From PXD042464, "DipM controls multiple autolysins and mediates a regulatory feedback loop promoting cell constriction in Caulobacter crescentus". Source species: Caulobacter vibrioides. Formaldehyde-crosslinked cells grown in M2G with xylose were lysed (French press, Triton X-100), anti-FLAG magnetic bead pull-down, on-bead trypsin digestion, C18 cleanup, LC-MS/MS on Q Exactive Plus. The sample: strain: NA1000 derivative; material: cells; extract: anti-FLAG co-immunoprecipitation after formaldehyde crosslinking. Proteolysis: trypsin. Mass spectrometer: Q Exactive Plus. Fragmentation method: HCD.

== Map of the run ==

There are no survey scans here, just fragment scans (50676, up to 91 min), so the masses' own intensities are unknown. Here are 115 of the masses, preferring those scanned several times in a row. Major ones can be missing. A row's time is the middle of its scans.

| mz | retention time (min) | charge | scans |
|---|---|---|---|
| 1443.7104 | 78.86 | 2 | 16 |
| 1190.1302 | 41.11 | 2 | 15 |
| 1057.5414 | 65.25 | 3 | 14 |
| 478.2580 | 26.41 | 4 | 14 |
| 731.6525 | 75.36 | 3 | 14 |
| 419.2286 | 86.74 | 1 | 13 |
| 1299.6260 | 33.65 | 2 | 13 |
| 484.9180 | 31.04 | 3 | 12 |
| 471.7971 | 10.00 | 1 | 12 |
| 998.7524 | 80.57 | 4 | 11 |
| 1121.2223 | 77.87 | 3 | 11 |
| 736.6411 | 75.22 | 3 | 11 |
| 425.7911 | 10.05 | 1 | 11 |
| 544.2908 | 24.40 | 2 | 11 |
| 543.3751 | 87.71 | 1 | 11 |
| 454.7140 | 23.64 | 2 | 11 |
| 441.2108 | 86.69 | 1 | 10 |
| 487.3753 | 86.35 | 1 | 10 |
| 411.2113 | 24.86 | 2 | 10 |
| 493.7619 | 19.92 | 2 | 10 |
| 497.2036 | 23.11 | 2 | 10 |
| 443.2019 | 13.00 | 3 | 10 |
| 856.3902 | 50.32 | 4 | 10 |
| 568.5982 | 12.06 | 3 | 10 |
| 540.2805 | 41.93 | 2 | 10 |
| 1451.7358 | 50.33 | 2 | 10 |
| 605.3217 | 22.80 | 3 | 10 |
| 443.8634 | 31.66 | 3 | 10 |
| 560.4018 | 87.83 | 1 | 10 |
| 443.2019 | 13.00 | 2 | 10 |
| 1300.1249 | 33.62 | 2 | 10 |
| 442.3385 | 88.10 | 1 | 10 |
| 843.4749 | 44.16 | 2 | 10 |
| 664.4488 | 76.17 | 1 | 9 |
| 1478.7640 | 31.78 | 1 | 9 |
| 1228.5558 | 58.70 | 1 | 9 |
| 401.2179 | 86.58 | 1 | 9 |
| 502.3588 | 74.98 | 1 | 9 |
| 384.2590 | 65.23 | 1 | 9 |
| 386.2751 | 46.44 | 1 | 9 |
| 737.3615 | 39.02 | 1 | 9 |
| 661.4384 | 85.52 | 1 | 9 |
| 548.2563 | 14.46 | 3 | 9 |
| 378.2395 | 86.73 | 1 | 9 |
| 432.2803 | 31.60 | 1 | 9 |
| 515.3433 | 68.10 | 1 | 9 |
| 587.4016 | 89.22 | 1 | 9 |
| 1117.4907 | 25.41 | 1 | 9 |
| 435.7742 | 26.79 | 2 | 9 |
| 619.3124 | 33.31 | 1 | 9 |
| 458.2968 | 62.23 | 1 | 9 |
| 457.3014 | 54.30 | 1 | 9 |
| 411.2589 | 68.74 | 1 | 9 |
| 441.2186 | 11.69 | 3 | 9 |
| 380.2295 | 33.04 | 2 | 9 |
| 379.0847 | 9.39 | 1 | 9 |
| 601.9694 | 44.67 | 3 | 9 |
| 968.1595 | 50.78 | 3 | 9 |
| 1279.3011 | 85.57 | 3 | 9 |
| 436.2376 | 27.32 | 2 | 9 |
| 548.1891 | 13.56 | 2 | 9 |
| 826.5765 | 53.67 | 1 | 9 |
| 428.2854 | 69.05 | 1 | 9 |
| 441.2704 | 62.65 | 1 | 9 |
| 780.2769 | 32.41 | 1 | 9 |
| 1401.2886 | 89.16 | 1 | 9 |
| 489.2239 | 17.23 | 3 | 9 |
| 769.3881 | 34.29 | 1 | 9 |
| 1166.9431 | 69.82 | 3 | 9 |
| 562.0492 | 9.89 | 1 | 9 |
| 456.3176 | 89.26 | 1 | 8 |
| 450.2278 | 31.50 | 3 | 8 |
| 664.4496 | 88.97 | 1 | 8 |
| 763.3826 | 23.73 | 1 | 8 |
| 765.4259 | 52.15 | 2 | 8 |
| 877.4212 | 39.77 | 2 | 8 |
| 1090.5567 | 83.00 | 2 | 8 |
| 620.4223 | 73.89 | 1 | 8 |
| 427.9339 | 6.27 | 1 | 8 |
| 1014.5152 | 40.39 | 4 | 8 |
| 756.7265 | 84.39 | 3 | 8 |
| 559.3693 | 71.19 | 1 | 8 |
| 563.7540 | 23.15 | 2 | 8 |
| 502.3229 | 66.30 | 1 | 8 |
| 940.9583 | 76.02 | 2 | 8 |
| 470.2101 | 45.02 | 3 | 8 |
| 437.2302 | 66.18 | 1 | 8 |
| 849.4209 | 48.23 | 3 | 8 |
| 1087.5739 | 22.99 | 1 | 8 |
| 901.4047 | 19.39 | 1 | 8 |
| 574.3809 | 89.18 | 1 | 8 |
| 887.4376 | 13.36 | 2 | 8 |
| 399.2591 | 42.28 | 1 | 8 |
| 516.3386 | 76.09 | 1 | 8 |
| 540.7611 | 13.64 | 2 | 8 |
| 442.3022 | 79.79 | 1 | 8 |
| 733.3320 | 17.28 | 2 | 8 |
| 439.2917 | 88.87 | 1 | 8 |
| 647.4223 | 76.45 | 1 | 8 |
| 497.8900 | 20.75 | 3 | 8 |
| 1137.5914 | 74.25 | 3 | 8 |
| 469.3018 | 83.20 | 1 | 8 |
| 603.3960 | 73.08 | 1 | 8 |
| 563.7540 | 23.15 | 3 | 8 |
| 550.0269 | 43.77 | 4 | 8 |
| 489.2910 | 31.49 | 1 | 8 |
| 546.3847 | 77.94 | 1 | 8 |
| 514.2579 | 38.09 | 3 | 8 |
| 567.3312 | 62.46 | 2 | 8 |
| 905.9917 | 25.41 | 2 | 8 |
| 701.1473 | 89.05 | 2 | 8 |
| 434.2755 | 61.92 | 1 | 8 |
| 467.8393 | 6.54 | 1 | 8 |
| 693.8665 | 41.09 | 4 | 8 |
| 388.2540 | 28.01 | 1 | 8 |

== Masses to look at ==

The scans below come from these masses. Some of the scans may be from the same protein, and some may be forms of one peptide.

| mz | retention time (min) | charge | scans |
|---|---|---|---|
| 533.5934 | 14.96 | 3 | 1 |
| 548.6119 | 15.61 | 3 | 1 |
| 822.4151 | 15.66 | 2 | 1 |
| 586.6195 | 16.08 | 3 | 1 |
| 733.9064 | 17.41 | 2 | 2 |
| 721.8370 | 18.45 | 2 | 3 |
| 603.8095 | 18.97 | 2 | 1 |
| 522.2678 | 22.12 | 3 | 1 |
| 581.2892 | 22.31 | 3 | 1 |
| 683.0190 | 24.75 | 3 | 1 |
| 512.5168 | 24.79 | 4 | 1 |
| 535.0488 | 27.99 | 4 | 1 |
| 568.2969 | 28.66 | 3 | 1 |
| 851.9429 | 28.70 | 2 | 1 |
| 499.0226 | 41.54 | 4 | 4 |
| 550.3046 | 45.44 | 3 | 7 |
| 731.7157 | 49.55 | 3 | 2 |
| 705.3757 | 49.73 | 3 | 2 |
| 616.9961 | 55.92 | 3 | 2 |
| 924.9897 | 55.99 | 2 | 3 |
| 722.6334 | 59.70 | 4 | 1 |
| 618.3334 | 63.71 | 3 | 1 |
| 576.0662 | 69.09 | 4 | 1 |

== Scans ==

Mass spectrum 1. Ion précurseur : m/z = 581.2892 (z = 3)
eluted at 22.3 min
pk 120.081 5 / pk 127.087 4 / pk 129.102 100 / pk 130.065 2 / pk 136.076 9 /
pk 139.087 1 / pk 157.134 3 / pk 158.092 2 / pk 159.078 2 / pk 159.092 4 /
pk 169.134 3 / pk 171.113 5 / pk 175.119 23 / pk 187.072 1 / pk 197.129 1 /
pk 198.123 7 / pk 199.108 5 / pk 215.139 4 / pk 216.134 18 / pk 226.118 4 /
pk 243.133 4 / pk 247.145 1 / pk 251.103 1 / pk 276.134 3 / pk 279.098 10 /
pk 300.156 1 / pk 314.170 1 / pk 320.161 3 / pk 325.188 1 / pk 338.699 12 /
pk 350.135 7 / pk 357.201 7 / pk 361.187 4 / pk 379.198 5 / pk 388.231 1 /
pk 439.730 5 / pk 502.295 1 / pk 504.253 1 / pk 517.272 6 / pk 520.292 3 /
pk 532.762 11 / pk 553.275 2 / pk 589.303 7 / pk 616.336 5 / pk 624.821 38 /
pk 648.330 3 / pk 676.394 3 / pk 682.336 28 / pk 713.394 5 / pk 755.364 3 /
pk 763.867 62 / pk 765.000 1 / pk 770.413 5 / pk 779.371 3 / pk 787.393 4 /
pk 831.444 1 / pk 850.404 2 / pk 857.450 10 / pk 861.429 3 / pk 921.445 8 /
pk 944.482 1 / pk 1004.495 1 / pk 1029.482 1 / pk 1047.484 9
Fragment matches: y1 +R = 175.119, y4 +MTL = 520.292, y5 +R = 676.394, y5(2+) = 338.699, y7(2+) +SD = 439.730, y8(2+) +E = 504.253, y9(2+) +G = 532.762, y10(2+) +I = 589.303, y11(2+) +A = 624.821, y12(2+) +D = 682.336, y13(2+) +Y = 763.867, b2 +SK = 216.134, b3 +Y = 379.198, y1-NH3 = 158.092, y7-NH3 = 861.429, y9-NH3 = 1047.484, b2-H2O = 198.123, b2-NH3 = 199.108, b3-H2O = 361.187, internal-DA-CO = 159.078, internal-IG = 171.113, internal-DA = 187.072, internal-TL-H2O = 197.129, internal-TL = 215.139, internal-YD-CO = 251.103, internal-YD = 279.098, internal-DAI = 300.156, internal-YDA = 350.135, imm Y = 136.076
Candidate: SKYDAIGESDRMTLR [high]
From: Methyltransferase (CCNA_02340, A0A0H3CA74)

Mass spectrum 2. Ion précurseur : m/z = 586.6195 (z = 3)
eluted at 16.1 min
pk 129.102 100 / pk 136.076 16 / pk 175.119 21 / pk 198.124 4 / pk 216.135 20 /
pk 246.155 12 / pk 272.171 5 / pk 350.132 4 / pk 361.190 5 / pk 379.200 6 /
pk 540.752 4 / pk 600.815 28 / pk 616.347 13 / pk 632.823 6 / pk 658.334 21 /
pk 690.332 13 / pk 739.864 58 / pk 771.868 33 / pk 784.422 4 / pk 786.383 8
Relative to scan 1, the neutral mass is about 15.99 Da heavier. Recurring here: that scan's b2, b3 and y1. Moved by the same mass, divided by the ion's charge: that scan's y9(2+) to 540.752, y11(2+) to 632.823, y12(2+) to 690.332, y13(2+) to 771.868.
Fragment matches: y1 +R = 175.119, y9(2+) = 540.752, y11(2+) +AI = 632.823, y12(2+) +D = 690.332, y13(2+) +Y = 771.868, b2 +SK = 216.135, b3 +Y = 379.200, y12-CH4SO(2+) = 658.334, y13-CH4SO(2+) = 739.864, b2-H2O = 198.124, b3-H2O = 361.190, internal-YDA = 350.132, imm Y = 136.076
Candidate: SKYDAIGESDRM[Oxidation]TLR [fairly high]
From: Methyltransferase (CCNA_02340, A0A0H3CA74)

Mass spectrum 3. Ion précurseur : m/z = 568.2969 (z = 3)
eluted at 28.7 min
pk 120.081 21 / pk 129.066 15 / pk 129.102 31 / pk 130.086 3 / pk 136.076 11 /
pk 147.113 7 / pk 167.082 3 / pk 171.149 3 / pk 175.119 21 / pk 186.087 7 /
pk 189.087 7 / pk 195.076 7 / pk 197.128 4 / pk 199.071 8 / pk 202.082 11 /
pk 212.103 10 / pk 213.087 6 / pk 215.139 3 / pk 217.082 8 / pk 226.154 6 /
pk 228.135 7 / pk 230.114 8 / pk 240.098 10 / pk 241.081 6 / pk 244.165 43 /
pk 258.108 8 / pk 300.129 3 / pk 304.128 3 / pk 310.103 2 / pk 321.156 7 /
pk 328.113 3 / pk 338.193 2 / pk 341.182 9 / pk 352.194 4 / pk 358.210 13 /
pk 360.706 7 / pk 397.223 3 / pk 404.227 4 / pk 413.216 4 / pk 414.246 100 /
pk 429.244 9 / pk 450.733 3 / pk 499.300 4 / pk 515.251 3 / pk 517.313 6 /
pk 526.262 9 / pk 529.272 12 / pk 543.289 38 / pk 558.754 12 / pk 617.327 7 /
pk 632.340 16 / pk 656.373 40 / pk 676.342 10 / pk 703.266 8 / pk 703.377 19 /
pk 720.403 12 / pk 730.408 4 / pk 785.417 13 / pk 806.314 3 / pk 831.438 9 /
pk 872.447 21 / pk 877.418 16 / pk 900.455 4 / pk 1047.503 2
Fragment matches: y1 +K = 147.113, y2 +P = 244.165, y3 +N = 358.210, y4 +A = 429.244, y5 +N = 543.289, y6 +I = 656.373, y7 +E = 785.417, y8 +S = 872.447, b2 +AG = 129.066, b4 +FK = 404.227, b5 +L = 517.313, b6 +D = 632.340, b7 +A = 703.377, b7(2+) = 352.194, b8 +Q = 831.438, b10 +SE = 1047.503, y1-H2O = 129.102, y1-NH3 = 130.086, y2-H2O = 226.154, y3-NH3 = 341.182, y5-NH3 = 526.262, b5-H2O = 499.300, b9-H2O = 900.455, b9-H2O(2+) = 450.733, b10-H2O(2+) = 515.251, internal-NA = 186.087, internal-SE-CO = 189.087, internal-SE-H2O = 199.071, internal-NP = 212.103, internal-SE = 217.082, internal-IN = 228.135, internal-NAN = 300.129, internal-INAN = 413.216, imm F = 120.081
Candidate: AGFKLDAQSEINANPK [high]
From: Methyltransferase (CCNA_02340, A0A0H3CA74)
Apparently also in the isolation window: QESNFDPAAR (2+, m/z 567.76): y1 = 175.119, b2 = 258.108, y4 = 414.246, y5 = 529.272, y6 = 676.342, y8 = 877.418

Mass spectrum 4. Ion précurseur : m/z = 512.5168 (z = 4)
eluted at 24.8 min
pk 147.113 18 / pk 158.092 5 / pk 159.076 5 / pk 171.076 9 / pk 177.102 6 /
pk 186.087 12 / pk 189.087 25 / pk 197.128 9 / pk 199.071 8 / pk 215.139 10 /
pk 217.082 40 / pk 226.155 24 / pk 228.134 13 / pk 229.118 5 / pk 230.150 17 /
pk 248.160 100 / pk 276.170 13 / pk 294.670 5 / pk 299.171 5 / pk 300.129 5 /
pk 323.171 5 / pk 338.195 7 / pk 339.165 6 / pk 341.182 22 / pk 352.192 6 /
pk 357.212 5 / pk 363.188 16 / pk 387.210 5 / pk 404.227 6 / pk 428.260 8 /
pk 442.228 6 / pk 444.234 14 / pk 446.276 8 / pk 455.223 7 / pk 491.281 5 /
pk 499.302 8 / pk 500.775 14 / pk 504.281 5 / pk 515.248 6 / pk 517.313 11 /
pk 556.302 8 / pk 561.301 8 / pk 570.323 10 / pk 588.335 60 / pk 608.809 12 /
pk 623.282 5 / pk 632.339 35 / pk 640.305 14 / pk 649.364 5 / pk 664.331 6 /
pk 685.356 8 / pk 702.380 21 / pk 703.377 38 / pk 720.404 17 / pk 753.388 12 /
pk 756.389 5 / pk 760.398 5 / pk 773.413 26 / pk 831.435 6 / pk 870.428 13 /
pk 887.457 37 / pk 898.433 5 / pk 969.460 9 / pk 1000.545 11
Against scan 3, this peptide measures about 344.17 Da heavier. Recurring here: scan 3's b4, b5, b6, b7, b7(2+), b8 and y1. Moved by the same mass: that scan's y2 to 588.335 (y5 here), y3 to 702.380 (y6 here), y4 to 773.413 (y7 here), y5 to 887.457 (y8 here), y6 to 1000.545 (y9 here).
Fragment matches: y1 +K = 147.113, y2 +T = 248.160, y3 +D = 363.188, y4 +K = 491.281, y5 +P = 588.335, y5(2+) = 294.670, y6 +N = 702.380, y7 +A = 773.413, y7(2+) = 387.210, y8 +N = 887.457, y8(2+) = 444.234, y9 +I = 1000.545, y9(2+) = 500.775, y11(2+) +SE = 608.809, b4 = 404.227, b5 +L = 517.313, b6 +D = 632.339, b7 +A = 703.377, b7(2+) = 352.192, b8 +Q = 831.435, y2-H2O = 230.150, y5-H2O = 570.323, y7-NH3 = 756.389, y8-NH3 = 870.428, b5-H2O = 499.302, b10-H2O(2+) = 515.248, b13-H2O(2+) = 664.331, internal-NA-CO = 158.092, internal-NA = 186.087, internal-SE-CO = 189.087, internal-SE-H2O = 199.071, internal-SE = 217.082, internal-PK = 226.155, internal-IN = 228.134, internal-LD = 229.118, internal-FK = 276.170, internal-INA = 299.171, internal-NAN = 300.129, internal-PKD = 341.182, internal-KLD = 357.212, internal-PKDT = 442.228, internal-GFKL = 446.276, internal-NPKD = 455.223, internal-FKLD = 504.281
Candidate: AGFKLDAQSEINANPKDTK [high]
From: Methyltransferase (CCNA_02340, A0A0H3CA74)

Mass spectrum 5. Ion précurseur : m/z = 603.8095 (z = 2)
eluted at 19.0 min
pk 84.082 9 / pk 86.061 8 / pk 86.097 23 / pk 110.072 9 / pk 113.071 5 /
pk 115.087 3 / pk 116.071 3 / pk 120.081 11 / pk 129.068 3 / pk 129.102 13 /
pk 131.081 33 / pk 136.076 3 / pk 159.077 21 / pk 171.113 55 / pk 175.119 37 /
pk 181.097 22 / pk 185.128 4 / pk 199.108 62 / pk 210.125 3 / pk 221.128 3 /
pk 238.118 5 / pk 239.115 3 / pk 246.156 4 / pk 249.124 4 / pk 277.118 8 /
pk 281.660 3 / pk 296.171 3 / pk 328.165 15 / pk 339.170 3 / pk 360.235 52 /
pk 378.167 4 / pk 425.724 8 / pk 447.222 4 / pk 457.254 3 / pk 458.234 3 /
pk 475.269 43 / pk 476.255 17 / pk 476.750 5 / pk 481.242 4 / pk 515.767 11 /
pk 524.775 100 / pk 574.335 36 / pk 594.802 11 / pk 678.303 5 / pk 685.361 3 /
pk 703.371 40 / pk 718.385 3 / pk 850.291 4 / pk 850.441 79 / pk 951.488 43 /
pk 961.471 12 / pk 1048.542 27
Fragment matches: no assignments
Candidate: no confident match

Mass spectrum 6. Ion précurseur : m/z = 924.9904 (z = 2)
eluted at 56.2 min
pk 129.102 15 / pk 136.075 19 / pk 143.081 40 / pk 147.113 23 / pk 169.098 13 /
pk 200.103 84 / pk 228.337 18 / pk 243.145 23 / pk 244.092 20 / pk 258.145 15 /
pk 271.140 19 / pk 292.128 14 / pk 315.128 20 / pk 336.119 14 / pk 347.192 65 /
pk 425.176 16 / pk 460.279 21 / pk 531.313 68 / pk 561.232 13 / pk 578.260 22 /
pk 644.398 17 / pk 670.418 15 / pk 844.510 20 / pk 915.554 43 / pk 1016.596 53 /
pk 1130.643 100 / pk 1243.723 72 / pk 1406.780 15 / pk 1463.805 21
Fragment matches: y1 +K = 147.113, y3 +AE = 347.192, y4 +I = 460.279, y5 +A = 531.313, y6 +I = 644.398, y8 +TV = 844.510, y9 +A = 915.554, y10 +T = 1016.596, y11 +N = 1130.643, y12 +L = 1243.723, y13 +Y = 1406.780, y14 +G = 1463.805, b2 +AA = 143.081, b3 +G = 200.103, b4 +A = 271.140, y1-H2O = 129.102, y2-H2O = 258.145, b6-H2O = 425.176, a4 = 243.145, internal-GAD = 244.092, internal-AGAD = 315.128, internal-DGY = 336.119, imm Y = 136.075
Candidate: AAGADGYLNTATVIAIAEK [high]
From: Methyltransferase (CCNA_02340, A0A0H3CA74)

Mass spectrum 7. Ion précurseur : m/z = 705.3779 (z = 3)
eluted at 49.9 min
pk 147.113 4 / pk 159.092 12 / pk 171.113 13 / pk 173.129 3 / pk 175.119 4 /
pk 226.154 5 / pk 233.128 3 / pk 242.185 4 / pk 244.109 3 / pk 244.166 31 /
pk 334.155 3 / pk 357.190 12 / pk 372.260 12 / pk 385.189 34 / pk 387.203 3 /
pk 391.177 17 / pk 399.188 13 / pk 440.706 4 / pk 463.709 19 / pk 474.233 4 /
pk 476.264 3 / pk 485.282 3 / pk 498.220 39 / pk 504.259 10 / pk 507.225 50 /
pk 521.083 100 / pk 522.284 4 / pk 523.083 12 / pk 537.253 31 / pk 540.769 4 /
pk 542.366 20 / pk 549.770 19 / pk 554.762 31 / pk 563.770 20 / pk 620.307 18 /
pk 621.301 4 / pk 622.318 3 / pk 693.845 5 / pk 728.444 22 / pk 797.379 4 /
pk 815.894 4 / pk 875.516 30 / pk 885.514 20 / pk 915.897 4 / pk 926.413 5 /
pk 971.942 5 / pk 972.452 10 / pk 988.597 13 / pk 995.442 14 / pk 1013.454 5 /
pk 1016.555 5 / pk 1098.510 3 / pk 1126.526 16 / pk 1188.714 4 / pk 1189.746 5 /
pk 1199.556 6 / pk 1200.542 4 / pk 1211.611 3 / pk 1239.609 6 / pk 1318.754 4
Fragment matches: y1 +K = 147.113, y2 +P = 244.166, y3 +K = 372.260, y5 +GL = 542.366, y6 +W = 728.444, y7 +F = 875.516, y8 +I = 988.597, y10 +SL = 1188.714, b5 = 537.253, b7 +PY = 797.379, b7(2+) = 399.188, b8 +E = 926.413, b8(2+) = 463.709, b9 +S = 1013.454, b9(2+) = 507.225, b10 +L = 1126.526, b10(2+) = 563.770, b11 +I = 1239.609, b11(2+) = 620.307, b12(2+) +F = 693.845, y2-H2O = 226.154, b9-H2O = 995.442, b9-H2O(2+) = 498.220, b10-H2O(2+) = 554.762, a11 = 1211.611, internal-GL = 171.113, internal-LK = 242.185, internal-WG = 244.109, internal-FW = 334.155, internal-WGL = 357.190, internal-FWG = 391.177, internal-IFWG = 504.259, imm W = 159.092
Candidate: DGARHPYESLIFWGLKPK [high]
From: Methyltransferase (CCNA_02340, A0A0H3CA74)

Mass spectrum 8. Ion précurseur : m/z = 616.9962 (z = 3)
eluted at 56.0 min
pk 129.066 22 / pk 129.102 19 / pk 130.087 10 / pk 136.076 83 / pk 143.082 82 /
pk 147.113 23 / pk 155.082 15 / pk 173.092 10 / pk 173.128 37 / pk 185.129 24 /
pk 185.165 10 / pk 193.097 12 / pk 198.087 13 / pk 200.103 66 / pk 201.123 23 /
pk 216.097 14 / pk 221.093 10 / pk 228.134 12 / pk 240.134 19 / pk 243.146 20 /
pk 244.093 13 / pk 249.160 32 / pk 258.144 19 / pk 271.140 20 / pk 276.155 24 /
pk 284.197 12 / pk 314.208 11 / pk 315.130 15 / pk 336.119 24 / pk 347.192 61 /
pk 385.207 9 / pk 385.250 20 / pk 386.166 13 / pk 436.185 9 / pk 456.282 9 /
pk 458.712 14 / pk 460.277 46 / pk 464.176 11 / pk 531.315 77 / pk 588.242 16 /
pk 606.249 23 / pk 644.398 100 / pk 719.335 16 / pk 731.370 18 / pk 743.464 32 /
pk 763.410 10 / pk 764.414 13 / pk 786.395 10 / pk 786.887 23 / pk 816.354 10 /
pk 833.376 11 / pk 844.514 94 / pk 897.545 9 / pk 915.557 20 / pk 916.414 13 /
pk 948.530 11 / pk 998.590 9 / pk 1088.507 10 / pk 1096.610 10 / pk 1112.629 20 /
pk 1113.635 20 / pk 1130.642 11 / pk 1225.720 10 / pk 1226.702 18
The same neutral mass as scan 6, at another charge and at about the same time. The peaks in common include that scan's y1, y3, y4, y5, y6, y8, y9 and y11.
Fragment matches: y1 +K = 147.113, y2 +E = 276.155, y3 +A = 347.192, y4 +I = 460.277, y5 +A = 531.315, y6 +I = 644.398, y7 +V = 743.464, y8 +T = 844.514, y9 +A = 915.557, y11 +NT = 1130.642, b2 +AA = 143.082, b3 +G = 200.103, b4 +A = 271.140, b5 +D = 386.166, b7 +GY = 606.249, b8 +L = 719.335, b9 +N = 833.376, y1-H2O = 129.102, y1-NH3 = 130.087, y2-H2O = 258.144, y9-H2O = 897.545, y10-H2O = 998.590, y11-H2O = 1112.629, y12-H2O = 1225.720, y12-NH3 = 1226.702, b7-H2O = 588.242, b9-NH3 = 816.354, b10-H2O = 916.414, b12-H2O = 1088.507, a4 = 243.146, internal-AG = 129.066, internal-TA-H2O = 155.082, internal-TA = 173.092, internal-TV-CO = 173.128, internal-IA = 185.129, internal-GY-CO = 193.097, internal-NT-H2O = 198.087, internal-TV = 201.123, internal-NT = 216.097, internal-GY = 221.093, internal-LN = 228.134, internal-GAD = 244.093, internal-VIA = 284.197, internal-TVI = 314.208, internal-AGAD = 315.130, internal-DGY = 336.119, internal-AIAE = 385.207, imm Y = 136.076, y11-H2O 13C = 1113.635
Candidate: AAGADGYLNTATVIAIAEK [high]
From: Methyltransferase (CCNA_02340, A0A0H3CA74)

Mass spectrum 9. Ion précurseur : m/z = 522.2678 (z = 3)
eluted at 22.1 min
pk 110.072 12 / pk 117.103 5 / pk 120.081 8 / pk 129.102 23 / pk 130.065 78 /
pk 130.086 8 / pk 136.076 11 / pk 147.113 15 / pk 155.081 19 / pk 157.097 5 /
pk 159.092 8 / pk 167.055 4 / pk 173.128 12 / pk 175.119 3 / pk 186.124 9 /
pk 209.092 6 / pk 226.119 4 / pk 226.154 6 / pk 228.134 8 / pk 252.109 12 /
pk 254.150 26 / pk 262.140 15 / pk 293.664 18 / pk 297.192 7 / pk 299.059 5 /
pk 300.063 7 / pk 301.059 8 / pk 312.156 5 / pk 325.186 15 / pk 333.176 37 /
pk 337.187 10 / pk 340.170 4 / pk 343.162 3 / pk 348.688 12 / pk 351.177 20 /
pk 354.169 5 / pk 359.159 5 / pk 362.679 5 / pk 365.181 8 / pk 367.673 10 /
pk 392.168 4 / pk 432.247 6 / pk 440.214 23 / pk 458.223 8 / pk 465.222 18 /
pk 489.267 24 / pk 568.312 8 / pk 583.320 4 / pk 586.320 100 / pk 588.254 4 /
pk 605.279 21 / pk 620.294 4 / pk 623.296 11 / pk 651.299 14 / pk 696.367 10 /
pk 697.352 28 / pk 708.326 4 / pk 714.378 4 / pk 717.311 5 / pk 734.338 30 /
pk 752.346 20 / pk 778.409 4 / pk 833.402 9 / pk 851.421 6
Fragment matches: y1 +K = 147.113, y2 +D = 262.140, y3 +A = 333.176, y4 +V = 432.247, y5 +G = 489.267, y6 +P = 586.320, y6(2+) = 293.664, y7 +Q = 714.378, b3 +NVH = 351.177, b4 +N = 465.222, b5 +W = 651.299, b6 +T = 752.346, b7 +V = 851.421, y1-H2O = 129.102, y1-NH3 = 130.086, y6-H2O = 568.312, y7-H2O = 696.367, y7-NH3 = 697.352, y7-H2O(2+) = 348.688, b6-H2O = 734.338, b6-H2O(2+) = 367.673, b7-H2O = 833.402, a2 = 186.124, internal-PG = 155.081, internal-GV = 157.097, internal-QP = 226.119, internal-VQ = 228.134, internal-HN = 252.109, internal-PGV = 254.150, internal-VQP = 325.186, internal-GVAD = 343.162, internal-PGVAD = 440.214, imm H = 110.072, imm W = 159.092
Candidate: NVHNWTVQPGVADK [high]
From: Methyltransferase (CCNA_02340, A0A0H3CA74)

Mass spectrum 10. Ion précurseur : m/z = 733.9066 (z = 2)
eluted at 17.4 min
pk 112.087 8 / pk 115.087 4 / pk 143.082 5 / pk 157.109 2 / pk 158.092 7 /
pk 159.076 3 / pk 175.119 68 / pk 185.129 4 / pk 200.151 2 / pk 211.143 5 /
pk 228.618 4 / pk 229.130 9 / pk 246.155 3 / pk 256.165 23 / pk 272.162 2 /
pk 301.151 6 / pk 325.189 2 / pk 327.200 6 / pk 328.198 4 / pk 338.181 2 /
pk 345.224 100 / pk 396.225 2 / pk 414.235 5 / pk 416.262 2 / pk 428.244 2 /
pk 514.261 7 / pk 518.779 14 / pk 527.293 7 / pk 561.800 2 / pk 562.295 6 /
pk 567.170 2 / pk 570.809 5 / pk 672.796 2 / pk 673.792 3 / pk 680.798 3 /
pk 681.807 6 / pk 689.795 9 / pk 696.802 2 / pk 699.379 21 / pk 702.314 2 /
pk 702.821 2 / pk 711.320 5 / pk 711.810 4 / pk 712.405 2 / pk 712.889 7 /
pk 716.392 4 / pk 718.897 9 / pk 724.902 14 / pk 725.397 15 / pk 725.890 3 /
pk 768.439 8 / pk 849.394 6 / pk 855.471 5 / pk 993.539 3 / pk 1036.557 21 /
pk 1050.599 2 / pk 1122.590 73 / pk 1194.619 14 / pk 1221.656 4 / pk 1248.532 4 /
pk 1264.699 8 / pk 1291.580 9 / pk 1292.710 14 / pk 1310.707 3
Fragment matches: y1 +R = 175.119, y2 +A = 246.155, y3 +V = 345.224, y7 = 699.379, y8 +R = 855.471, y8(2+) = 428.244, y10(2+) +PT = 527.293, y11(2+) +S = 570.809, b2 +AA = 143.082, b3 +I = 256.165, b4 +A = 327.200, b5 +S = 414.235, b8 +PTR = 768.439, b12 = 1122.590, b12(2+) = 561.800, b13 +V = 1221.656, y1-H2O = 157.109, y1-NH3 = 158.092, y2-NH3 = 229.130, y3-NH3 = 328.198, y5-NH3 = 514.261, y10-NH3 = 1036.557, y10-NH3(2+) = 518.779, y11-NH3(2+) = 562.295, y12-NH3 = 1194.619, b5-H2O = 396.225, a2 = 115.087, prec-H2O(2+) = 724.902, prec-NH3(2+) = 725.397, internal-AS = 159.076, internal-AI = 185.129, internal-IAS = 272.162, imm R-NH3 = 112.087
Candidate: AAIASPTRPAADVAR [high]
From: Methyltransferase (CCNA_02340, A0A0H3CA74)

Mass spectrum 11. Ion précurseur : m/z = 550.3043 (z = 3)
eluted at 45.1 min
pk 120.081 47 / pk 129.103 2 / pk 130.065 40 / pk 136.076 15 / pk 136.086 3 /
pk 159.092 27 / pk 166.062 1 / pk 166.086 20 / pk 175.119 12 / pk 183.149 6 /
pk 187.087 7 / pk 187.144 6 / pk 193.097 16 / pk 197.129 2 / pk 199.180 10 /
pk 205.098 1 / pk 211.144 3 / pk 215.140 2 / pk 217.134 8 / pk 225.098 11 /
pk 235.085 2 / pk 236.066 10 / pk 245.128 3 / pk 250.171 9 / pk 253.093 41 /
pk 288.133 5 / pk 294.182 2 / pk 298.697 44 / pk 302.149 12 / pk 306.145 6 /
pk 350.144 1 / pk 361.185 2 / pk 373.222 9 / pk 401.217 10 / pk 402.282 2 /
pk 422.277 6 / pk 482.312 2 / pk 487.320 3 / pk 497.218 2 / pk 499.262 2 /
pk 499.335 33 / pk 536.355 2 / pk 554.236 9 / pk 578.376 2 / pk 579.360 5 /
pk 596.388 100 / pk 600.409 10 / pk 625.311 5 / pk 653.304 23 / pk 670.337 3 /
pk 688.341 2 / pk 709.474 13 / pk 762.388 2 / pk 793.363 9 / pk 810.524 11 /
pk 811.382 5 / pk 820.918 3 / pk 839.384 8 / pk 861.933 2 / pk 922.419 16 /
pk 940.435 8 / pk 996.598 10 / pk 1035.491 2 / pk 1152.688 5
Fragment matches: y1 +R = 175.119, y3 +VK = 402.282, y4 +P = 499.335, y4(2+) = 250.171, y5 +P = 596.388, y5(2+) = 298.697, y6 +L = 709.474, y7 +T = 810.524, y8 +W = 996.598, y10 +GV = 1152.688, b2 +DH = 253.093, b3 +P = 350.144, b4 +F = 497.218, b5 +G = 554.236, b6 +V = 653.304, b7 +W = 839.384, b8 +T = 940.435, y4-NH3 = 482.312, y5-NH3 = 579.360, b2-H2O = 235.085, b8-H2O = 922.419, a2 = 225.098, a6 = 625.311, internal-LP-CO = 183.149, internal-TL-CO = 187.144, internal-PV = 197.129, internal-FG = 205.098, internal-LP = 211.144, internal-TL = 215.140, internal-PF-CO = 217.134, internal-PF = 245.128, internal-WT = 288.133, internal-PPV = 294.182, internal-PFG = 302.149, internal-WTL = 401.217, internal-PPVK = 422.277, internal-PFGVWT = 688.341, imm F = 120.081, imm W = 159.092
Candidate: DHPFGVWTLPPVKR [high]
From: Methyltransferase (CCNA_02340, A0A0H3CA74)

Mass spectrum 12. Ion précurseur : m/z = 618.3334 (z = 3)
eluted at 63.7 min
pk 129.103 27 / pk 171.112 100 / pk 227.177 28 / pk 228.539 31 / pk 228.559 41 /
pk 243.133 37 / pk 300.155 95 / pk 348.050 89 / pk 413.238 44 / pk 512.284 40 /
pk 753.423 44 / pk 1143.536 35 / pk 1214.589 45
Fragment matches: y4 = 512.284, y7 +GLA = 753.423, y11 = 1143.536, y12 +A = 1214.589, b2 +IG = 171.112, b4 +LE = 413.238, y1-H2O = 129.103, internal-LL = 227.177, internal-LE = 243.133, internal-GLE = 300.155
Candidate: IGLELLASDGMGLAHDLK [fairly high]
From: Orotidine 5'-phosphate decarboxylase (pyrF, B8GXJ5)

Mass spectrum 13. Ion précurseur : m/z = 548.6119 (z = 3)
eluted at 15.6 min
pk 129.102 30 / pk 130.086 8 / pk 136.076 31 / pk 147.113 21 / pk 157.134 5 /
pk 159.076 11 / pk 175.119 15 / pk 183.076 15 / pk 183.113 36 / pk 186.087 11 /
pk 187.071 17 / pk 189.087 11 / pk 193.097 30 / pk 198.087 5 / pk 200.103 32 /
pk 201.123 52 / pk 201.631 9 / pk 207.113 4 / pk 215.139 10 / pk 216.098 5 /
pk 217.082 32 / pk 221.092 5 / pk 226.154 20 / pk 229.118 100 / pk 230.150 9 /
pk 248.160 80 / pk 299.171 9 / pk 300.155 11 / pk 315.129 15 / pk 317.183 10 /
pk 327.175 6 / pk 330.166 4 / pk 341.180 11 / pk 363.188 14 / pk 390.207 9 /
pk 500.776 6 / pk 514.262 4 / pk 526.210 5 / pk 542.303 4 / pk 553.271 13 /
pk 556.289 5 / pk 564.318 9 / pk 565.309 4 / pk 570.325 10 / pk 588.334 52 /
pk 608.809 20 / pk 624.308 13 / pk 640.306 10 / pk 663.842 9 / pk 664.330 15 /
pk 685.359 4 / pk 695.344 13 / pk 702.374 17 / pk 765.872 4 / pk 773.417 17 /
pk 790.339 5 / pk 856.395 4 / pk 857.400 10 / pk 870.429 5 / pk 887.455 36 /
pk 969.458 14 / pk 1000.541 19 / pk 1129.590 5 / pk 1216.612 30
Compared with scan 4, the neutral mass is about 403.22 Da lighter. Recurring here: that scan's y3, y5, y6, y7, y8, y9, y9(2+) and y11(2+). Moved by the same mass: scan 4's b6 to 229.118 (b2 here), b7 to 300.155 (b3 here).
Fragment matches: y1 +K = 147.113, y2 +T = 248.160, y3 +D = 363.188, y5 +PK = 588.334, y6 +N = 702.374, y7 +A = 773.417, y8 +N = 887.455, y9 +I = 1000.541, y9(2+) = 500.776, y10 +E = 1129.590, y11 +S = 1216.612, y11(2+) = 608.809, y14(2+) +DAQ = 765.872, b2 +LD = 229.118, b3 +A = 300.155, y1-H2O = 129.102, y1-NH3 = 130.086, y2-H2O = 230.150, y5-H2O = 570.325, y6-NH3 = 685.359, y8-NH3 = 870.429, y10-H2O(2+) = 556.289, y12-H2O(2+) = 663.842, y12-NH3(2+) = 664.330, a2 = 201.123, internal-DA-CO = 159.076, internal-NA = 186.087, internal-DA = 187.071, internal-SE-CO = 189.087, internal-QS-H2O = 198.087, internal-AQ = 200.103, internal-QS = 216.098, internal-SE = 217.082, internal-PK = 226.154, internal-INA = 299.171, internal-DAQ = 315.129, internal-SEI = 330.166, internal-PKD = 341.180
Candidate: LDAQSEINANPKDTK [high]
From: Methyltransferase (CCNA_02340, A0A0H3CA74)

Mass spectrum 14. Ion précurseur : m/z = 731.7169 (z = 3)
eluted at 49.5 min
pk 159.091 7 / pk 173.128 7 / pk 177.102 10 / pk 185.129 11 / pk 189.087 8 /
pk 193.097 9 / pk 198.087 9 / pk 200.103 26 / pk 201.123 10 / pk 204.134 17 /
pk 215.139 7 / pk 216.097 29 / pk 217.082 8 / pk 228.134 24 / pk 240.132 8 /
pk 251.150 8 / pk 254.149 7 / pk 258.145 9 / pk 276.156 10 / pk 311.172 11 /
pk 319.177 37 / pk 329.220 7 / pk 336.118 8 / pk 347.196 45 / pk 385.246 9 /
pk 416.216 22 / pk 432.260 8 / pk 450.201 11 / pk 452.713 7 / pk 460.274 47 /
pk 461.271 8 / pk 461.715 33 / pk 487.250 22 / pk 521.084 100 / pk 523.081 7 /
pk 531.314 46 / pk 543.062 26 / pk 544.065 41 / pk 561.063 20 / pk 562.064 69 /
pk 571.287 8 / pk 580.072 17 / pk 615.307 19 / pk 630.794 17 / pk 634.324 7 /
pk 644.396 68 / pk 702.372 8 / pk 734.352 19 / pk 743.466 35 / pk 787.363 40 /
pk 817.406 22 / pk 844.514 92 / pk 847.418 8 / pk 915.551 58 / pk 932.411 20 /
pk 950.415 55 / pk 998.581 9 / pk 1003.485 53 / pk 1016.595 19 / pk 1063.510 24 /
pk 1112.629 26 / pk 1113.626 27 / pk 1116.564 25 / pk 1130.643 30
Against scan 8, this peptide measures about 344.16 Da heavier. Recurring here: scan 8's y3, y4, y5, y6, y7, y8, y9 and y11. Moved by the same mass: that scan's b2 to 487.250 (b5 here), b4 to 615.307 (b7 here), b7 to 950.415 (b10 here), b8 to 1063.510 (b11 here).
Fragment matches: y2 +EK = 276.156, y3 +A = 347.196, y4 +I = 460.274, y5 +A = 531.314, y6 +I = 644.396, y7 +V = 743.466, y8 +T = 844.514, y9 +A = 915.551, y10 +T = 1016.595, y11 +N = 1130.643, b2 +SE = 217.082, b4 +KA = 416.216, b5 +A = 487.250, b7 +GA = 615.307, b9 +DG = 787.363, b10 +Y = 950.415, b11 +L = 1063.510, y2-H2O = 258.145, y10-H2O = 998.581, y11-H2O = 1112.629, y11-NH3 = 1113.626, b10-H2O = 932.411, b13-H2O(2+) = 630.794, a2 = 189.087, internal-TV-CO = 173.128, internal-IA = 185.129, internal-NT-H2O = 198.087, internal-AAG = 200.103, internal-TV = 201.123, internal-NT = 216.097, internal-LN = 228.134, internal-DGY = 336.118, internal-ATVI = 385.246
Candidate: SEKAAGADGYLNTATVIAIAEK [high]
From: Methyltransferase (CCNA_02340, A0A0H3CA74)

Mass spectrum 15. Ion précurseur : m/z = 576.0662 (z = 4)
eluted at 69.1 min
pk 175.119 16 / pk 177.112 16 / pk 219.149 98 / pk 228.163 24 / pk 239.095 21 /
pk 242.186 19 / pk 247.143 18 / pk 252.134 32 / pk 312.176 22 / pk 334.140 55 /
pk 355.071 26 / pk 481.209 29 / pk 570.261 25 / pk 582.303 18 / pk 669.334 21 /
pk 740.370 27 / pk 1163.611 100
Fragment matches: y1 +R = 175.119, y2 +H = 312.176, y4 +EE = 570.261, y5 +V = 669.334, y6 +A = 740.370, y11 = 1163.611, y11(2+) = 582.303, b2 +VF = 247.143, a2 = 219.149, internal-LK = 242.186, internal-FAD = 334.140, internal-FADF = 481.209
Candidate: VFADFFAVLKPGGVLAVEEHR [fairly high]
From: Methyltransferase (CCNA_02340, A0A0H3CA74)

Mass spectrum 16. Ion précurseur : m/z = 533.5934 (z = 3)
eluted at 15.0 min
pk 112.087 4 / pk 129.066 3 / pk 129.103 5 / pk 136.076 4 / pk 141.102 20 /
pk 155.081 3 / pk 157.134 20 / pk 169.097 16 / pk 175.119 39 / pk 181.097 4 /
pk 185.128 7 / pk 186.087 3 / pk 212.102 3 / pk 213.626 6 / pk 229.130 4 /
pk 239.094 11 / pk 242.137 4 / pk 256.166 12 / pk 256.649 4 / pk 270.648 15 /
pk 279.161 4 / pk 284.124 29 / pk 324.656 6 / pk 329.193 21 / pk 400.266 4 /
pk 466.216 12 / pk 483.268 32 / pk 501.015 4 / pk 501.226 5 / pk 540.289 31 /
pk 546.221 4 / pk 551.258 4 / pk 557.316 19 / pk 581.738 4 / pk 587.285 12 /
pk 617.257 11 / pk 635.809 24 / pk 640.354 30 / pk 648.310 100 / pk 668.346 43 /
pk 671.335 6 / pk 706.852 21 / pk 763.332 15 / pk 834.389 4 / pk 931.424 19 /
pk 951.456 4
Fragment matches: y1 +R = 175.119, y4 +NFD = 551.258, y5 +P = 648.310, y5(2+) = 324.656, y6 +D = 763.332, y8 +PA = 931.424, y8(2+) = 466.216, b3 +RTA = 329.193, b4(2+) +P = 213.626, b5 +G = 483.268, b5(2+) = 242.137, b6 +G = 540.289, b6(2+) = 270.648, b7 +Q = 668.346, b10 +PAD = 951.456, a7 = 640.354, internal-AP-CO = 141.102, internal-PG = 155.081, internal-AP = 169.097, internal-GQ = 186.087, internal-PN = 212.102, internal-PAD = 284.124, imm R-NH3 = 112.087
Candidate: RTAPGGQPADPNFDR [high]
From: Methyltransferase (CCNA_02340, A0A0H3CA74)

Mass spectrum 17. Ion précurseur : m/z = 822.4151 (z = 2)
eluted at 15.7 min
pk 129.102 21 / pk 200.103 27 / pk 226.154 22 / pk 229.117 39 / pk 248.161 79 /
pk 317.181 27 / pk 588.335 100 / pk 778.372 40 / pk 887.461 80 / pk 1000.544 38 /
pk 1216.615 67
Same neutral mass as scan 13, at another charge and at about the same time. Shared peaks include scan 13's b2, y2, y5, y8, y9 and y11.
Fragment matches: y2 +TK = 248.161, y5 +PKD = 588.335, y8 +NAN = 887.461, y9 +I = 1000.544, y11 +SE = 1216.615, b2 +LD = 229.117, y1-H2O = 129.102, internal-AQ = 200.103, internal-PK = 226.154
Candidate: LDAQSEINANPKDTK [fairly high]
From: Methyltransferase (CCNA_02340, A0A0H3CA74)

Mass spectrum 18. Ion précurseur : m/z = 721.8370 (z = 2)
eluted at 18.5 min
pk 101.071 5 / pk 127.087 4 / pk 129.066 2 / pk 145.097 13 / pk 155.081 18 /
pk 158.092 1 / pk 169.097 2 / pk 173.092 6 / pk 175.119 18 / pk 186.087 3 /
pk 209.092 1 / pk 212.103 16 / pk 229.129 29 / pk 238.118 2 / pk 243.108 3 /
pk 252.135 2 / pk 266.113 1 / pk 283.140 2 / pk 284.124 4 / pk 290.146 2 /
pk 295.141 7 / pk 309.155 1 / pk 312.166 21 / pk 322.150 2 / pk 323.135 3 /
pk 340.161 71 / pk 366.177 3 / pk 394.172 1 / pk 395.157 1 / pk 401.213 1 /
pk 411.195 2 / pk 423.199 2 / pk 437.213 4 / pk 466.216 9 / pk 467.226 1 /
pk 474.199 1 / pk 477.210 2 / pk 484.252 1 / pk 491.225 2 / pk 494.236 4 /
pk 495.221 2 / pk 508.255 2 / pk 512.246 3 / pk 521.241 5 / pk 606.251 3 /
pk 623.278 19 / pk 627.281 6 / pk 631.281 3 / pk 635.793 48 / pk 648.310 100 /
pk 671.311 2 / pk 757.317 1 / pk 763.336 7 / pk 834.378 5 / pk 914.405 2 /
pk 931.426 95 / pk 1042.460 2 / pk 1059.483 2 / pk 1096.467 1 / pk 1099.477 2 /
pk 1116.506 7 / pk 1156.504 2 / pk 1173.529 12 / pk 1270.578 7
Against scan 16, the neutral mass is about 156.10 Da lighter. Shared peaks include that scan's y1, y5, y6, y8 and y8(2+). Moved by the same mass: scan 16's b3 to 173.092 (b2 here), b7 to 512.246 (b6 here).
Fragment matches: y1 +R = 175.119, y2 +D = 290.146, y3 +F = 437.213, y5 +PN = 648.310, y6 +D = 763.336, y7 +A = 834.378, y8 +P = 931.426, y8(2+) = 466.216, y9 +Q = 1059.483, y10 +G = 1116.506, y11 +G = 1173.529, y12 +P = 1270.578, y12(2+) = 635.793, y13(2+) +A = 671.311, b2 +TA = 173.092, b6 = 512.246, y1-NH3 = 158.092, y5-NH3 = 631.281, y8-NH3 = 914.405, y9-NH3 = 1042.460, y9-H2O(2+) = 521.241, y10-NH3 = 1099.477, y11-NH3 = 1156.504, y12-NH3(2+) = 627.281, b2-H2O = 155.081, b3-H2O = 252.135, b4-H2O = 309.155, b5-H2O = 366.177, b6-H2O = 494.236, b6-NH3 = 495.221, a2 = 145.097, a6 = 484.252, internal-AP = 169.097, internal-GQ = 186.087, internal-PN = 212.103, internal-GGQ = 243.108, internal-GQP = 283.140, internal-PAD = 284.124, internal-PGGQ = 340.161, internal-DPNF = 474.199, internal-PGGQPA = 508.255, imm Q = 101.071
Candidate: TAPGGQPADPNFDR [high]
From: Methyltransferase (CCNA_02340, A0A0H3CA74)

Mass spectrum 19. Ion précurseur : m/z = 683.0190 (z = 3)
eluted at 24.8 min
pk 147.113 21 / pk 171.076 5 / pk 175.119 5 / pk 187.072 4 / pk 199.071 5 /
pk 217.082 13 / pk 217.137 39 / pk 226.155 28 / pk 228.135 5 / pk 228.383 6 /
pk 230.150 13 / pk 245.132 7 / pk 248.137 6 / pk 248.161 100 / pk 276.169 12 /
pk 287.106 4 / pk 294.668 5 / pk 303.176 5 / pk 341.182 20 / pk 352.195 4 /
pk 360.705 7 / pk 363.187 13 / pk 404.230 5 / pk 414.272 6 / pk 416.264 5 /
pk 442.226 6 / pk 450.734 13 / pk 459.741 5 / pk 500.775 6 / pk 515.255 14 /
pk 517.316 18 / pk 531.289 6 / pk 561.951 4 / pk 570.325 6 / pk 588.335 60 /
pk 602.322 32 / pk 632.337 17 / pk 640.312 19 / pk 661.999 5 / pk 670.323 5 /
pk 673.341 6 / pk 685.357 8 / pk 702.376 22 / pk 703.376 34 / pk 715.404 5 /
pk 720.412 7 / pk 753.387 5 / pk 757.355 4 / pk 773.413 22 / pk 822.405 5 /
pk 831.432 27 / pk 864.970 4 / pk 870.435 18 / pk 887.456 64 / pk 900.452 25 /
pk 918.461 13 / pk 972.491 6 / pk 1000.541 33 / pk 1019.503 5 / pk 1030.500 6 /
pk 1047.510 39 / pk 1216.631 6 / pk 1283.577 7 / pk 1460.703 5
Same neutral mass as scan 4, in a different charge state and at about the same time. Shared peaks include that scan's y3, y5, y5(2+), y6, y7, y8, y9 and y9(2+).
Fragment matches: y1 +K = 147.113, y2 +T = 248.161, y3 +D = 363.187, y5 +PK = 588.335, y5(2+) = 294.668, y6 +N = 702.376, y7 +A = 773.413, y8 +N = 887.456, y9 +I = 1000.541, y9(2+) = 500.775, y11 +SE = 1216.631, y15(2+) = 822.405, b4 = 404.230, b5 +L = 517.316, b6 +D = 632.337, b7 +A = 703.376, b7(2+) = 352.195, b8 +Q = 831.432, b9 +S = 918.461, b9(2+) = 459.741, b10 +E = 1047.510, b13(2+) +INA = 673.341, b17(2+) = 900.452, y2-H2O = 230.150, y5-H2O = 570.325, y8-NH3 = 870.435, y14-NH3(2+) = 757.355, b7-H2O = 685.357, b9-H2O(2+) = 450.734, b10-NH3 = 1030.500, b10-H2O(2+) = 515.255, a3 = 248.137, internal-DA = 187.072, internal-SE-H2O = 199.071, internal-SE = 217.082, internal-PK = 226.155, internal-IN = 228.135, internal-FK = 276.169, internal-PKD = 341.182, internal-PKDT = 442.226
Candidate: AGFKLDAQSEINANPKDTK [high]
From: Methyltransferase (CCNA_02340, A0A0H3CA74)

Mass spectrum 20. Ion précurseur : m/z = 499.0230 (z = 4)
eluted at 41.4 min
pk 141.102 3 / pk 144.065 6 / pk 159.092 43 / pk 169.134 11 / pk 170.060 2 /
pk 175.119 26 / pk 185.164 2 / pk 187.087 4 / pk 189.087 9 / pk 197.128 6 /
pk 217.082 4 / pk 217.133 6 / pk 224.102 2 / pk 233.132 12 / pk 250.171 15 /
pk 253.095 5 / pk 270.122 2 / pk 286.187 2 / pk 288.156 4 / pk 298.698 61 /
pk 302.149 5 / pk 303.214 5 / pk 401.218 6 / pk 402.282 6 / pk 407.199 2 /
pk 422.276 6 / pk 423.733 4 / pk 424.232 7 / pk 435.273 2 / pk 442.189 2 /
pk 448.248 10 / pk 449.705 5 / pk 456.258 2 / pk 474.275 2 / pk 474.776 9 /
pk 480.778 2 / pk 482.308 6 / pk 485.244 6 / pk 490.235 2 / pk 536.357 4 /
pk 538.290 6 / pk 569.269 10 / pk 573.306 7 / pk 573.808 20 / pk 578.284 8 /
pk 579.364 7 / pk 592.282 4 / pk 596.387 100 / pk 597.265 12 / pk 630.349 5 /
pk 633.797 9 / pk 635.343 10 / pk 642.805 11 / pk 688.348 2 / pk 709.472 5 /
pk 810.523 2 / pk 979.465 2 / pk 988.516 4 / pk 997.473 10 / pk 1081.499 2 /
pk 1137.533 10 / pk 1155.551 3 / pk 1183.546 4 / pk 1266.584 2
Relative to scan 11, the neutral mass is about 344.17 Da heavier. Recurring here: scan 11's y1, y3, y4(2+), y5, y5(2+), y6 and y7. Moved by the same mass: scan 11's b2 to 597.265 (b5 here), b6 to 997.473 (b9 here), b7 to 1183.546 (b10 here).
Fragment matches: y1 +R = 175.119, y2 +K = 303.214, y3 +V = 402.282, y4(2+) +P = 250.171, y5 +P = 596.387, y5(2+) = 298.698, y6 +L = 709.472, y7 +T = 810.523, b2 +DT = 217.082, b5 +KDH = 597.265, b8(2+) +PFG = 449.705, b9 +V = 997.473, b10 +W = 1183.546, b10(2+) = 592.282, b11(2+) +T = 642.805, y2-NH3 = 286.187, y4-NH3 = 482.308, y5-NH3 = 579.364, b4-H2O = 442.189, b9-H2O = 979.465, b9-H2O(2+) = 490.235, b11-H2O = 1266.584, b11-H2O(2+) = 633.797, a2 = 189.087, a5 = 569.269, a10 = 1155.551, internal-PV-CO = 169.134, internal-PV = 197.128, internal-DH = 253.095, internal-PFG = 302.149, internal-WTL = 401.218, internal-PPVK = 422.276, internal-PFGVWT = 688.348, imm W = 159.092
Candidate: DTKDHPFGVWTLPPVKR [high]
From: Methyltransferase (CCNA_02340, A0A0H3CA74)

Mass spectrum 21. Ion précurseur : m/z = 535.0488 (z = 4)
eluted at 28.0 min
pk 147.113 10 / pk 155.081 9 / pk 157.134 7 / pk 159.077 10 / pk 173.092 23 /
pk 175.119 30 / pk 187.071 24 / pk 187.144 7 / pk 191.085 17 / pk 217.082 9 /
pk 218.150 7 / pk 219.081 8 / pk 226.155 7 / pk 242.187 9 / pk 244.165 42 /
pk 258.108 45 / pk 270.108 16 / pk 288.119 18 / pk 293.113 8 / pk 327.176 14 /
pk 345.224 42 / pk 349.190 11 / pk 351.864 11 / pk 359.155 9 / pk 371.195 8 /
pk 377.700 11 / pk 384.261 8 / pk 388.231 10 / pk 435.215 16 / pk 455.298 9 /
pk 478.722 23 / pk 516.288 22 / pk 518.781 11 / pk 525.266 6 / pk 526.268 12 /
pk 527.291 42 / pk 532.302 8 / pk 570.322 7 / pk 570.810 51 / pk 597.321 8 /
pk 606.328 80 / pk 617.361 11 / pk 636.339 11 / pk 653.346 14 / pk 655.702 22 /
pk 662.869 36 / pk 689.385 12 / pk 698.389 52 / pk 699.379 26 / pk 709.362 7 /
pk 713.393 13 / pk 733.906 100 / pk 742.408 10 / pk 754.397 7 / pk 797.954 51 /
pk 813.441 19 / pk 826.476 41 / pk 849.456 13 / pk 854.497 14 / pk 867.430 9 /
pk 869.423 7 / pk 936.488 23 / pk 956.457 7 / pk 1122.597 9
Relative to scan 10, the neutral mass is about 670.37 Da heavier. Shared peaks include scan 10's y1, y3, y7, y10(2+) and y11(2+). Shifted by that mass: that scan's b2 to 813.441 (b9 here).
Fragment matches: y1 +R = 175.119, y3 +VA = 345.224, y7 = 699.379, y10(2+) +PTR = 527.291, y10(3+) = 351.864, y11(2+) +S = 570.810, y12(2+) +A = 606.328, y13(2+) +I = 662.869, y14(2+) +A = 698.389, y15(2+) +A = 733.906, y16(2+) +K = 797.954, y16(3+) = 532.302, y17(2+) +L = 854.497, y19(3+) +AA = 617.361, y20(3+) +D = 655.702, y21(3+) +T = 689.385, b2 +AT = 173.092, b3 +D = 288.119, b4 +A = 359.155, b8 = 742.408, b9 +A = 813.441, y10-NH3(2+) = 518.781, y11-H2O = 1122.597, y12-H2O(2+) = 597.321, b2-H2O = 155.081, b3-H2O = 270.108, b6-H2O = 525.266, internal-AS = 159.077, internal-DA = 187.071, internal-TD = 217.082, internal-LK = 242.187, internal-DAA = 258.108, internal-DAAL = 371.195, internal-AALK = 384.261
Candidate: ATDAALKAAIASPTRPAADVAR [high]
From: Methyltransferase (CCNA_02340, A0A0H3CA74)

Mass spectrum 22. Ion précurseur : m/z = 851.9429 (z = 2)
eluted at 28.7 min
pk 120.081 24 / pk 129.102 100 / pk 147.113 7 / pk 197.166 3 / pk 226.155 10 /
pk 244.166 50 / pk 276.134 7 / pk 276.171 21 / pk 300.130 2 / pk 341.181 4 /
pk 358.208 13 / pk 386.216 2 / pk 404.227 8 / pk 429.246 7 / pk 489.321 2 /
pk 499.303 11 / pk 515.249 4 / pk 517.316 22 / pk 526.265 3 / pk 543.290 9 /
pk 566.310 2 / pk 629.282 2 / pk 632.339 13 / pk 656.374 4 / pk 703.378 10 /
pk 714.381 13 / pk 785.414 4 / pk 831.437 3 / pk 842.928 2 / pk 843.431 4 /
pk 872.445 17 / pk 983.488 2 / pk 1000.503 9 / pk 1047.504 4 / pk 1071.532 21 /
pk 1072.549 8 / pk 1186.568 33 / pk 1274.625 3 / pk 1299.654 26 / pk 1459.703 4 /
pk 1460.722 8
The same neutral mass as scan 3, in a different charge state and at about the same time. Recurring here: scan 3's y1, y2, y3, y4, y5, y6, y7 and y8.
Fragment matches: y1 +K = 147.113, y2 +P = 244.166, y3 +N = 358.208, y4 +A = 429.246, y5 +N = 543.290, y6 +I = 656.374, y7 +E = 785.414, y8 +S = 872.445, y9 +Q = 1000.503, y10 +A = 1071.532, y11 +D = 1186.568, y12 +L = 1299.654, y13(2+) +K = 714.381, b3 +AGF = 276.134, b4 +K = 404.227, b5 +L = 517.316, b6 +D = 632.339, b7 +A = 703.378, b8 +Q = 831.437, b10 +SE = 1047.504, b12 +IN = 1274.625, b14 +AN = 1459.703, y1-H2O = 129.102, y2-H2O = 226.155, y3-NH3 = 341.181, y5-NH3 = 526.265, y9-NH3 = 983.488, b4-H2O = 386.216, b5-H2O = 499.303, b10-H2O(2+) = 515.249, a5 = 489.321, prec-H2O(2+) = 842.928, prec-NH3(2+) = 843.431, internal-FK = 276.171, internal-NAN = 300.130, imm F = 120.081
Candidate: AGFKLDAQSEINANPK [high]
From: Methyltransferase (CCNA_02340, A0A0H3CA74)

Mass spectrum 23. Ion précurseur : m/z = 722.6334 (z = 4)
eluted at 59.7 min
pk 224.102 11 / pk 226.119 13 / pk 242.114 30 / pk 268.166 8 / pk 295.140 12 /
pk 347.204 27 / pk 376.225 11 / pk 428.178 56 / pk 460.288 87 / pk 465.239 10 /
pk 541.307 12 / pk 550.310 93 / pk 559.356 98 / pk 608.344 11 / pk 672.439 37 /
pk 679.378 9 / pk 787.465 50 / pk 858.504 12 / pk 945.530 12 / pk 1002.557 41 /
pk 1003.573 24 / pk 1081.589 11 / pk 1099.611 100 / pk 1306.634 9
Fragment matches: y3 +TAR = 347.204, y4 +L = 460.288, y5 +V = 559.356, y6 +I = 672.439, y7 +D = 787.465, y8 +A = 858.504, y9 +S = 945.530, y10 +G = 1002.557, y11 +P = 1099.611, y11(2+) = 550.310, y11-H2O = 1081.589, y11-H2O(2+) = 541.307, internal-SGP-H2O = 224.102, internal-PQ = 226.119, internal-SGP = 242.114, internal-GPL = 268.166, internal-PGSAD = 428.178
Candidate: YGKPQFANFGPVSGPLGAPGSADIVLTAR [fairly high]
From: Methyltransferase (CCNA_02340, A0A0H3CA74)

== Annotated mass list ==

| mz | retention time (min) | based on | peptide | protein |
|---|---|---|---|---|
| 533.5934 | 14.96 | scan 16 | RTAPGGQPADPNFDR | Methyltransferase (A0A0H3CA74) |
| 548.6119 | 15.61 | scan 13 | LDAQSEINANPKDTK | Methyltransferase (A0A0H3CA74) |
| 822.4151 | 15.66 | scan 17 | LDAQSEINANPKDTK | Methyltransferase (A0A0H3CA74) |
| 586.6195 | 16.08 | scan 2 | SKYDAIGESDRM[Oxidation]TLR | Methyltransferase (A0A0H3CA74) |
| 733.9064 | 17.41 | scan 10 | AAIASPTRPAADVAR | Methyltransferase (A0A0H3CA74) |
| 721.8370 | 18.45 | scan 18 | TAPGGQPADPNFDR | Methyltransferase (A0A0H3CA74) |
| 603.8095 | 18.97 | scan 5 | unassigned | - |
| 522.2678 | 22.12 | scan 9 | NVHNWTVQPGVADK | Methyltransferase (A0A0H3CA74) |
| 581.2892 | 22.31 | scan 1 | SKYDAIGESDRMTLR | Methyltransferase (A0A0H3CA74) |
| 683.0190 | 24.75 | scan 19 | AGFKLDAQSEINANPKDTK | Methyltransferase (A0A0H3CA74) |
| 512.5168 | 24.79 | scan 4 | AGFKLDAQSEINANPKDTK | Methyltransferase (A0A0H3CA74) |
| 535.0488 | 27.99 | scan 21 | ATDAALKAAIASPTRPAADVAR | Methyltransferase (A0A0H3CA74) |
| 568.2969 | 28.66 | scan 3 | AGFKLDAQSEINANPK | Methyltransferase (A0A0H3CA74) |
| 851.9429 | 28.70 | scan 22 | AGFKLDAQSEINANPK | Methyltransferase (A0A0H3CA74) |
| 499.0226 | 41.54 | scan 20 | DTKDHPFGVWTLPPVKR | Methyltransferase (A0A0H3CA74) |
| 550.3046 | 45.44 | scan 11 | DHPFGVWTLPPVKR | Methyltransferase (A0A0H3CA74) |
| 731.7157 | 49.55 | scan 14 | SEKAAGADGYLNTATVIAIAEK | Methyltransferase (A0A0H3CA74) |
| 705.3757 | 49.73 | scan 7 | DGARHPYESLIFWGLKPK | Methyltransferase (A0A0H3CA74) |
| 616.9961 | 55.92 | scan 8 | AAGADGYLNTATVIAIAEK | Methyltransferase (A0A0H3CA74) |
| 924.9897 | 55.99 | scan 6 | AAGADGYLNTATVIAIAEK | Methyltransferase (A0A0H3CA74) |
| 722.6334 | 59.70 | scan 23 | YGKPQFANFGPVSGPLGAPGSADIVLTAR | Methyltransferase (A0A0H3CA74) |
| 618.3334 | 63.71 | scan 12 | IGLELLASDGMGLAHDLK | pyrF |
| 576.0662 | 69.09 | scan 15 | VFADFFAVLKPGGVLAVEEHR | Methyltransferase (A0A0H3CA74) |

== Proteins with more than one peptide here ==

- Scans 1, 2, 3, 4, 6, 7, 8, 9, 10, 11, 13, 14, 15, 16, 17, 18, 19, 20, 21, 22 and 23: 16 peptides of Methyltransferase (CCNA_02340, A0A0H3CA74). These scans cover residues 24-63, 124-187 and 192-275 of its 280 residues.